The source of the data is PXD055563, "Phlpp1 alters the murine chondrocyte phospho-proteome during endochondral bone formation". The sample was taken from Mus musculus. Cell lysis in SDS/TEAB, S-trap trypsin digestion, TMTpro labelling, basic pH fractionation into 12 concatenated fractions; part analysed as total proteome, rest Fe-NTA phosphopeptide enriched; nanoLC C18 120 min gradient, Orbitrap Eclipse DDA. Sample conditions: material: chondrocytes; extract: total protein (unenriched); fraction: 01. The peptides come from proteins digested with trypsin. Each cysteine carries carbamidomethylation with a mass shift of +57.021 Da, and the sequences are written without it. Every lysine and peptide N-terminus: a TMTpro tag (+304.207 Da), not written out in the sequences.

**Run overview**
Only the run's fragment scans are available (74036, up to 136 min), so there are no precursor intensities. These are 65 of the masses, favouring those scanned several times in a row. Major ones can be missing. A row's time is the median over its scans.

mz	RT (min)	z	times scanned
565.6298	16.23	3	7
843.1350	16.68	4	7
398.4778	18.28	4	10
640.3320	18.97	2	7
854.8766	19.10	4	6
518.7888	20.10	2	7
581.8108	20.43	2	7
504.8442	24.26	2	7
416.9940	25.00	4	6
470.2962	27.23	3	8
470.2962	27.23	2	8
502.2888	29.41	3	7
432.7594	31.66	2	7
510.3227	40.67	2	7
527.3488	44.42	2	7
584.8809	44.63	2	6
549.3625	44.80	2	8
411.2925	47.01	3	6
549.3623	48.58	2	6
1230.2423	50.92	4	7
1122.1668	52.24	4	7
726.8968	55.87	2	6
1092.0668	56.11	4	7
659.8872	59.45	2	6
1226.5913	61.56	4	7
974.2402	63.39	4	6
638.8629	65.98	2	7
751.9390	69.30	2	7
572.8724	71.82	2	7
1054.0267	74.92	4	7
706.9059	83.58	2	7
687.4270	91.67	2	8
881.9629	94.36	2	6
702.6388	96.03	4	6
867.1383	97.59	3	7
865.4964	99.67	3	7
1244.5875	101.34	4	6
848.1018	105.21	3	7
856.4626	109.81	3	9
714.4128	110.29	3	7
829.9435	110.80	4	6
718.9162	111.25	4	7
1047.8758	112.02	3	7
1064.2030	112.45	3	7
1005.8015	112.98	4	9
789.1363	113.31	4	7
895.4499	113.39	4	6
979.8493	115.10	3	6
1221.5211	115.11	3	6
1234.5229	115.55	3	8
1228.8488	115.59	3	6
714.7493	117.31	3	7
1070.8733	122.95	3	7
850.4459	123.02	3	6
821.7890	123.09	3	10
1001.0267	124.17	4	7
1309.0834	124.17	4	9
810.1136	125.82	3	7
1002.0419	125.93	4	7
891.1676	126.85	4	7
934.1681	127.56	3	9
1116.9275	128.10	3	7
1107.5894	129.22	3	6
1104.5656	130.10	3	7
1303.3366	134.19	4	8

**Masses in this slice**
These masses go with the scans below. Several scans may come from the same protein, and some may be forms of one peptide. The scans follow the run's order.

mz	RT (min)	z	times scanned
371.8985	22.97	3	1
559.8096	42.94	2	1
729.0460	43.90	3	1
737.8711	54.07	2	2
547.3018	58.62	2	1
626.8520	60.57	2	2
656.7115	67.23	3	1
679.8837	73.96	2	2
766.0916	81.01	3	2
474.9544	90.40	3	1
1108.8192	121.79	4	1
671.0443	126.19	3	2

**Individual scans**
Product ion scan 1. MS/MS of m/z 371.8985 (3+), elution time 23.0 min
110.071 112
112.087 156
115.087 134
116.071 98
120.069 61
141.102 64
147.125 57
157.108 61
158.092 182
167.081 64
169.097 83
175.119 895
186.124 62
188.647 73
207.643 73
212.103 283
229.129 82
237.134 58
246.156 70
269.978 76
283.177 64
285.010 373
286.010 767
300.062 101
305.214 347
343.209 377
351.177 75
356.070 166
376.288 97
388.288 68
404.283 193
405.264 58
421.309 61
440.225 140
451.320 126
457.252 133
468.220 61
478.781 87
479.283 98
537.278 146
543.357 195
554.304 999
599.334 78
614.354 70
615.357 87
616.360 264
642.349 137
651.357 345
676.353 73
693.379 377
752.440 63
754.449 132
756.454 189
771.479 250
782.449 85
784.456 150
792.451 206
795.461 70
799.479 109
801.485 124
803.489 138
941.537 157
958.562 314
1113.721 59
Peptide: VRPNPAR 0.99
Source protein: N-terminal kinase-like protein (Scyl1, Q9EQC5)
Annotation:
mz,ion
112.087,Imm-R-NH3
157.108,y1-H2O
158.092,y1-NH3
175.119,y1
229.129,y4²⁺
246.156,y2
305.214,whole tag
343.209,y3
376.288,a1
404.283,b1
440.225,y4-NH3
457.252,y4
537.278,y5-NH3
543.357,b2-NH3
554.304,y5
693.379,y6-NH3
754.449,b4-NH3
771.479,b4

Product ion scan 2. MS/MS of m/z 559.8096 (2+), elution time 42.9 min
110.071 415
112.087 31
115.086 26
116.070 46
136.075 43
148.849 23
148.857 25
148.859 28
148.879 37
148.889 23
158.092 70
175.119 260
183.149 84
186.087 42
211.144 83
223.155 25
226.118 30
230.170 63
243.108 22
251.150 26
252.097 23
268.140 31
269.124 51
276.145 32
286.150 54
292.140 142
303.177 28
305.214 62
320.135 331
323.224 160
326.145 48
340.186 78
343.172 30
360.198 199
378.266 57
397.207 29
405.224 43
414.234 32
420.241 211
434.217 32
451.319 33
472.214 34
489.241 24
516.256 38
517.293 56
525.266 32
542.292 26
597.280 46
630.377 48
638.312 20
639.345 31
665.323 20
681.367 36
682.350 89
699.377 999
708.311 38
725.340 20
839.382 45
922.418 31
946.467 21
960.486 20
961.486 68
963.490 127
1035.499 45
Peptide: DPLEGQR 0.99
Source protein: AH receptor-interacting protein (Aip, O08915)
Annotation:
mz,ion
112.087,Imm-R-NH3
158.092,y1-NH3
175.119,y1
183.149,int PL-CO
186.087,int GQ
211.144,int PL
286.150,y2-NH3
303.177,y2
305.214,whole tag
340.186,int PLE
343.172,y3-NH3
360.198,y3
397.207,int PLEG
420.241,b1
472.214,y4-NH3
489.241,y4
517.293,b2
525.266,int PLEGQ
630.377,b3
681.367,y6-H2O
682.350,y6-NH3
699.377,y6

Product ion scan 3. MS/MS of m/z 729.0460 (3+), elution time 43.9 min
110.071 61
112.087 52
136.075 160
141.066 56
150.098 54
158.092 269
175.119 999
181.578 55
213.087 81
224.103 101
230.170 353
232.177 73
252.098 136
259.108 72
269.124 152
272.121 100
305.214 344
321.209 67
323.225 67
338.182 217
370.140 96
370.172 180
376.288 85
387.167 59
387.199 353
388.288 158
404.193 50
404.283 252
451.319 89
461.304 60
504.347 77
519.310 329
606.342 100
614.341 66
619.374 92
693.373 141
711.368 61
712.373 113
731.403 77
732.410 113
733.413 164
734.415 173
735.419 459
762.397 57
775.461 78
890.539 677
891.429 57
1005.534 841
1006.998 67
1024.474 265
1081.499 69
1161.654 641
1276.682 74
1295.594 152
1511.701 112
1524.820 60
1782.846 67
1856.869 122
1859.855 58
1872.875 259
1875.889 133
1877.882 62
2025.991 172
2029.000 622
Peptide: VDSSSEDGVDAKPDR 0.99
Source protein: Caspase-7 (Casp7, P97864)
Annotation:
mz,ion
112.087,Imm-R-NH3
158.092,y1-NH3
175.119,y1
213.087,int PD
305.214,whole tag
370.172,y3-NH3
376.288,a1
387.199,y3
404.283,b1
504.347,int AK
519.310,b2
606.342,b3
619.374,int DAK
693.373,b4
762.397,b5-H2O
890.539,y5
891.429,y14²⁺
1024.474,b7
1081.499,b8
1161.654,y8
1276.682,y9
1295.594,b10

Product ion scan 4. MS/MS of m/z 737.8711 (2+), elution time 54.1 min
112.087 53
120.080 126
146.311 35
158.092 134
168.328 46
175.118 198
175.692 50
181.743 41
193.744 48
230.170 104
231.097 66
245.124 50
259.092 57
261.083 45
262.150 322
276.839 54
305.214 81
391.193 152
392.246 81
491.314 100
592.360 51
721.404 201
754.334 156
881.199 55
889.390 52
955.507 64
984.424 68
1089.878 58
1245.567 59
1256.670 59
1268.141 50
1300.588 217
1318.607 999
Peptide: SVTEFSEESR 0.99
Source protein: Serine/threonine-protein kinase RIO2 (Riok2, Q9CQS5)
Annotation:
mz,ion
112.087,Imm-R-NH3
120.080,Imm-F
158.092,y1-NH3
175.118,y1
231.097,int TE
245.124,y2-NH3
259.092,int EE
262.150,y2
305.214,whole tag
391.193,y3
392.246,b1
491.314,b2
592.360,b3
721.404,b4
754.334,y6
955.507,b6
984.424,y8

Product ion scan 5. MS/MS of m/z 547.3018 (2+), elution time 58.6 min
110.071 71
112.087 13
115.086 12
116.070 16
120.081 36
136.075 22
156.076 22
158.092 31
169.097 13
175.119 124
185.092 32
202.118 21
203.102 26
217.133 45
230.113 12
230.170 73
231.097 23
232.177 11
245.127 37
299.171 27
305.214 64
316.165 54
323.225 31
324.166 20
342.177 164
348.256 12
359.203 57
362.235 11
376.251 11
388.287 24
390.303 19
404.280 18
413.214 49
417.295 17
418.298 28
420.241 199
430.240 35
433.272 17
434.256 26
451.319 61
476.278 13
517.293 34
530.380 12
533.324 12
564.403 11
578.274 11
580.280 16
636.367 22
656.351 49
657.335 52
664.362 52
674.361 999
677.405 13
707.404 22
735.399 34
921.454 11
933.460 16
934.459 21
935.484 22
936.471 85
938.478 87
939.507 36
Peptide: DPFAPSR 0.90
Source protein: N-terminal kinase-like protein (Scyl1, Q9EQC5)
Annotation:
mz,ion
112.087,Imm-R-NH3
120.081,Imm-F
158.092,y1-NH3
169.097,int AP
175.119,y1
185.092,int PS
245.127,y2-NH3
305.214,whole tag
316.165,int PFA
342.177,y3-NH3
359.203,y3
413.214,y4-NH3
420.241,b1
430.240,y4
517.293,b2
636.367,a3
656.351,y6-H2O
657.335,y6-NH3
664.362,b3
674.361,y6
707.404,a4
735.399,b4

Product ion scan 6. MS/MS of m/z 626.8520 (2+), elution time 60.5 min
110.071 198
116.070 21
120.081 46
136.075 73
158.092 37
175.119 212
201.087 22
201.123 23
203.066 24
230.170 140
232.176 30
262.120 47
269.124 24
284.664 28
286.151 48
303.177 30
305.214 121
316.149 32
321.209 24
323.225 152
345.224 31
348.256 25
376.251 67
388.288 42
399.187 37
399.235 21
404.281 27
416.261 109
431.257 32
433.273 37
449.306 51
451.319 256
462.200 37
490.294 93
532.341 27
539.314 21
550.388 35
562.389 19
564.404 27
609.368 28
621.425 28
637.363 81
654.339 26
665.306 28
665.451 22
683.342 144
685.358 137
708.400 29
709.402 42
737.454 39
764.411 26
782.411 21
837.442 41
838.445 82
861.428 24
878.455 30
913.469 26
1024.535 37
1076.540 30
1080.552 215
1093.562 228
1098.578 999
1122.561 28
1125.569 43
Peptide: ANFAEIQR 0.99
Source protein: Leukocyte cell-derived chemotaxin 1 (Cnmd, G5E8Z6)
Annotation:
mz,ion
120.081,Imm-F
158.092,y1-NH3
175.119,y1
286.151,y2-NH3
303.177,y2
305.214,whole tag
348.256,a1
376.251,b1
399.235,y3-NH3
416.261,y3
490.294,b2
609.368,a3
637.363,b3
708.400,b4
837.442,b5

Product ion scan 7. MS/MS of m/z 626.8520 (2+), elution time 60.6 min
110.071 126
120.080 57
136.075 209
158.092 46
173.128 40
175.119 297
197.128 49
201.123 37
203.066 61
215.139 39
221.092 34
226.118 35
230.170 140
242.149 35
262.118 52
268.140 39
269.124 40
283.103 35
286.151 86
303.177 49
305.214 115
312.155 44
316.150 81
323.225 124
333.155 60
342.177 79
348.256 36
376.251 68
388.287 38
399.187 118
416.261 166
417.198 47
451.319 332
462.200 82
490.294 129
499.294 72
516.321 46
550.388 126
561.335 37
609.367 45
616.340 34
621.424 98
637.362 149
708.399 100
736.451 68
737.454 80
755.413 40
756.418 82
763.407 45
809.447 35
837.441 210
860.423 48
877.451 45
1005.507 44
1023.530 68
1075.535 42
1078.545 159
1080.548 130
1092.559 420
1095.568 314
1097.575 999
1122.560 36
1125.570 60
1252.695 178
Same precursor as scan 6 and at about the same time. The peaks in common include that scan's b1, b2, b3, b4, b5, y1, y2 and y3.
Peptide: ANFAEIQR 0.99
Source protein: Leukocyte cell-derived chemotaxin 1 (Cnmd, G5E8Z6)
Annotation:
mz,ion
120.080,Imm-F
158.092,y1-NH3
175.119,y1
286.151,y2-NH3
303.177,y2
305.214,whole tag
333.155,int NFA
348.256,a1
376.251,b1
416.261,y3
462.200,int NFAE
490.294,b2
609.367,a3
616.340,y5
637.362,b3
708.399,b4
763.407,y6
809.447,a5
837.441,b5
860.423,y7-NH3
877.451,y7
1252.695,prec

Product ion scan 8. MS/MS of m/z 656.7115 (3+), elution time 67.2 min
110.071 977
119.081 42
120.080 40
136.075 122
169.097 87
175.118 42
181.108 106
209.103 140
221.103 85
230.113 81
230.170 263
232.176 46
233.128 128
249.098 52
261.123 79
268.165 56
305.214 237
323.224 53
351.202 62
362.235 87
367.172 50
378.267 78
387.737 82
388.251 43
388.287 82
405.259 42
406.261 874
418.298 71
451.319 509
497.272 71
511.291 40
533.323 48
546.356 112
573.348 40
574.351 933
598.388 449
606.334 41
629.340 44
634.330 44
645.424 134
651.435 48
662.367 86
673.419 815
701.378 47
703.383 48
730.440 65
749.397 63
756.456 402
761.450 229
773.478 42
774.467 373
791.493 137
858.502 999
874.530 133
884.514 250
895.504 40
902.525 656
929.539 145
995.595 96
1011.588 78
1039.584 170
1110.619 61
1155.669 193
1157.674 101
Peptide: TPAVTQHAPYFK 0.99
Source protein: Thioredoxin-dependent peroxide reductase, mitochondrial (Prdx3, P20108)
Annotation:
mz,ion
110.071,Imm-H
120.080,Imm-F
136.075,Imm-Y
169.097,int PA
181.108,int HA-CO
209.103,int HA
230.113,int TQ
233.128,int PY-CO
261.123,int PY
268.165,int PAV
305.214,whole tag
367.172,int TQH
378.267,a1
406.261,b1
451.319,y1
497.272,int PAVTQ
511.291,b7-H2O²⁺
546.356,a3
574.351,b3
598.388,y2
634.330,int PAVTQH
645.424,a4
673.419,b4
756.456,b5-H2O
761.450,y3
774.467,b5
858.502,y4
874.530,a6
884.514,b6-H2O
902.525,b6
929.539,y5
1011.588,a7
1039.584,b7
1110.619,b8

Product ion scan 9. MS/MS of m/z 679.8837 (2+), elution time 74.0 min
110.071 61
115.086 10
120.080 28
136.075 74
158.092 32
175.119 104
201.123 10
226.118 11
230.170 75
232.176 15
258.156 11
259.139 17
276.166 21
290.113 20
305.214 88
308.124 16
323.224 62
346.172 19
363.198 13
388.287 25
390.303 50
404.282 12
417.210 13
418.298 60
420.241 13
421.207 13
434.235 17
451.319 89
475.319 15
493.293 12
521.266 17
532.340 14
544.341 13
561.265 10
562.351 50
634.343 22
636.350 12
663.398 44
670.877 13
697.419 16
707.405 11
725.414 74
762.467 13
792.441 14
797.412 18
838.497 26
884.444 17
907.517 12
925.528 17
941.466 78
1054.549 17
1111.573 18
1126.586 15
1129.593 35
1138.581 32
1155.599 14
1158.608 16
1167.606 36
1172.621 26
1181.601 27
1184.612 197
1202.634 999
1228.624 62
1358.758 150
Peptide: IGSYLSASTR 0.99
Source protein: N-terminal kinase-like protein (Scyl1, Q9EQC5)
Annotation:
mz,ion
136.075,Imm-Y
158.092,y1-NH3
175.119,y1
258.156,y2-H2O
259.139,y2-NH3
276.166,y2
290.113,int GSY-H2O
305.214,whole tag
308.124,int GSY
346.172,y3-NH3
363.198,y3
390.303,a1
417.210,y4-NH3
418.298,b1
421.207,int GSYL
434.235,y4
475.319,b2
521.266,y5
544.341,b3-H2O
562.351,b3
670.877,prec-H2O²⁺
697.419,a4
707.405,b4-H2O
725.414,b4
797.412,y7
838.497,b5
884.444,y8
907.517,b6-H2O
925.528,b6
941.466,y9
1358.758,prec

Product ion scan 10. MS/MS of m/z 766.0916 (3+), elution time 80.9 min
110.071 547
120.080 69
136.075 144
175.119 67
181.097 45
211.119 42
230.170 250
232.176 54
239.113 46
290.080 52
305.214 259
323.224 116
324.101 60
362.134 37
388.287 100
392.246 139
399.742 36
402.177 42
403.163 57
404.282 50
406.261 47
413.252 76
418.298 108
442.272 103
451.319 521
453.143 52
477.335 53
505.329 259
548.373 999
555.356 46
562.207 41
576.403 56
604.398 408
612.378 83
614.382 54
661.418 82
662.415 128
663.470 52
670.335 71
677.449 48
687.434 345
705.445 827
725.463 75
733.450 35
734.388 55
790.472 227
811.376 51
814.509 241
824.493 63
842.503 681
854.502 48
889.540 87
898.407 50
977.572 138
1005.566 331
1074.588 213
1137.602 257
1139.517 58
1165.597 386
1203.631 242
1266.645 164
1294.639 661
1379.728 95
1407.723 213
Peptide: SLVTHYCELVGANPK 0.99
Source protein: N-terminal kinase-like protein (Scyl1, Q9EQC5)
Annotation:
mz,ion
110.071,Imm-H
136.075,Imm-Y
211.119,int TH-CO
239.113,int TH
290.080,int CE
305.214,whole tag
324.101,int YC
392.246,b1
402.177,int THY
403.163,int CEL
451.319,y1
453.143,int YCE
477.335,a2
505.329,b2
548.373,y2
562.207,int THYC
576.403,a3
604.398,b3
662.415,y3
677.449,a4
687.434,b4-H2O
705.445,b4
733.450,y4
790.472,y5
814.509,a5
824.493,b5-H2O
842.503,b5
889.540,y6
977.572,a6
1005.566,b6
1137.602,a7
1165.597,b7
1266.645,a8
1294.639,b8
1379.728,a9
1407.723,b9

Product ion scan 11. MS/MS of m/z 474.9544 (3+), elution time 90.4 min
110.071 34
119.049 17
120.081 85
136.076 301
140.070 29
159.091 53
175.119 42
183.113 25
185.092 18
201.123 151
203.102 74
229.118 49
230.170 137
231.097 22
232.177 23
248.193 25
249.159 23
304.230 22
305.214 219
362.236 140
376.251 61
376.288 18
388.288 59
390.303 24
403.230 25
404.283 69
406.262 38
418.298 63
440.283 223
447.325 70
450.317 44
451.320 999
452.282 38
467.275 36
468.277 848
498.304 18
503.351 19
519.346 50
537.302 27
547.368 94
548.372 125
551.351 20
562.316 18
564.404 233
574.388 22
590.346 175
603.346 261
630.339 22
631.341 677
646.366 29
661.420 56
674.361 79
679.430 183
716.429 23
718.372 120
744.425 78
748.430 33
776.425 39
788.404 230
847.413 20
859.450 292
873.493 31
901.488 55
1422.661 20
Peptide: no peptide assigned

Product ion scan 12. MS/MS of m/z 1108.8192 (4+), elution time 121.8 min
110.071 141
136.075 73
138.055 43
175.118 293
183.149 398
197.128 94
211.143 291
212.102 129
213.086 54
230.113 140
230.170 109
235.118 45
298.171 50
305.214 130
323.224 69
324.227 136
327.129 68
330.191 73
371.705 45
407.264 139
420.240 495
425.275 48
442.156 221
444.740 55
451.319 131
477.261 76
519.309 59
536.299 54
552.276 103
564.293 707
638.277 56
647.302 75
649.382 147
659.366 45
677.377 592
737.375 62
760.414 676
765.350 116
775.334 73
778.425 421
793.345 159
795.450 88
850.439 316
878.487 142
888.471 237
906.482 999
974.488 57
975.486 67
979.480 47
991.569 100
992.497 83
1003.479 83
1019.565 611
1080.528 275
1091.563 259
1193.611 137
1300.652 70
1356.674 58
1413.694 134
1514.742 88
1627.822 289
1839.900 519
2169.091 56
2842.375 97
Peptide: N(deam)GSITQIPILTM(ox)PNDDITHPIPDLTGYITEGQIYVDR 0.55 or N(deam)GSITQIP(ox)ILTMPNDDITHPIPDLTGYITEGQIYVDR 0.25 or N(deam)GSITQIPILTMP(ox)NDDITHPIPDLTGYITEGQIYVDR 0.05 or N(deam)GSITQIPILTMPNDDITHP(ox)IPDLTGYITEGQIYVDR 0.05
The peaks do not settle the modification site.
Source protein: V-type proton ATPase subunit B, brain isoform (Atp6v1b2, P62814)
Annotation (best match):
mz,ion
110.071,Imm-H
136.075,Imm-Y
175.118,y1
183.149,int IP-CO
211.143,int IP
212.102,int PN
213.086,int PD
230.113,int TQ
235.118,int HP
305.214,whole tag
324.227,int IPI
327.129,int PND
420.240,b1
425.275,int PILT
442.156,int PNDD
477.261,b2
536.299,a3
552.276,y4
564.293,b3
647.302,int PDLTGY
649.382,a4
659.366,b4-H2O
677.377,b4
760.414,b5-H2O
778.425,b5
850.439,y7
878.487,a6
888.471,b6-H2O
906.482,b6
979.480,y8
991.569,a7
1019.565,b7
1080.528,y9
1193.611,y10
1356.674,y11
1413.694,y12
1514.742,y13
1627.822,y14
1839.900,y16
2169.091,y19-H2O
2842.375,y25

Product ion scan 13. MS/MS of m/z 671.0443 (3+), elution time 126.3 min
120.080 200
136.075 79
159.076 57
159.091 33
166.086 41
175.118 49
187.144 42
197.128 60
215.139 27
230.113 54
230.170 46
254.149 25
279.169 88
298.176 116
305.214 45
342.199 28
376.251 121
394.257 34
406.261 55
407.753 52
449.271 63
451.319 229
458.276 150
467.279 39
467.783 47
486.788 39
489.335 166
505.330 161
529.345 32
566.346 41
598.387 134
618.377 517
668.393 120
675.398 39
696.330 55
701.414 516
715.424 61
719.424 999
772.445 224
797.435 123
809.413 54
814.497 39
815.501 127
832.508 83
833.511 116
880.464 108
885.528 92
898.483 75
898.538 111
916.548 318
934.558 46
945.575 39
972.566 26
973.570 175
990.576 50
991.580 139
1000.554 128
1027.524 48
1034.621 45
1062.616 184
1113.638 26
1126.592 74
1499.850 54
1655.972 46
Peptide: TVYETLDIGWQLLR 0.99
Source protein: V-type proton ATPase subunit B, brain isoform (Atp6v1b2, P62814)
Annotation:
mz,ion
136.075,Imm-Y
159.091,Imm-W
175.118,y1
305.214,whole tag
406.261,b1
505.330,b2
529.345,y4
668.393,b3
715.424,y5
772.445,y6
797.435,b4
880.464,b5-H2O
885.528,y7
898.483,b5
1000.554,y8
1113.638,y9
1126.592,b7

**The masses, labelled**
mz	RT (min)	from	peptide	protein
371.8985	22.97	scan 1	VRPNPAR	Scyl1
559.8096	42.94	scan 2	DPLEGQR	Aip
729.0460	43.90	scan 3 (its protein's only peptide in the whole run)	VDSSSEDGVDAKPDR	Casp7 (rests on one peptide)
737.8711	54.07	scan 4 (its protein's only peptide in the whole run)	SVTEFSEESR	Riok2 (rests on one peptide)
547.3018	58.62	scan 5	DPFAPSR	Scyl1
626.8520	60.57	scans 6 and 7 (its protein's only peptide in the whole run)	ANFAEIQR	Cnmd (rests on one peptide)
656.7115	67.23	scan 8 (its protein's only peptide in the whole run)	TPAVTQHAPYFK	Prdx3 (rests on one peptide)
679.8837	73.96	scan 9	IGSYLSASTR	Scyl1
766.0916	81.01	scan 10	SLVTHYCELVGANPK	Scyl1
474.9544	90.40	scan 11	unknown	-
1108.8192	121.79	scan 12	N(deam)GSITQIPILTM(ox)PNDDITHPIPDLTGYITEGQIYVDR (site uncertain)	Atp6v1b2
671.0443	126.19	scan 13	TVYETLDIGWQLLR	Atp6v1b2

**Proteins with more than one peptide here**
- Scans 1, 5, 9 and 10: 4 peptides of N-terminal kinase-like protein (Scyl1, Q9EQC5). These scans cover residues 235-256, 455-464 and 478-484 of its 806 residues.
- Scans 12 and 13: 2 peptides of V-type proton ATPase subunit B, brain isoform (Atp6v1b2, P62814). These scans cover residues 345-381 and 472-485 of its 511 residues.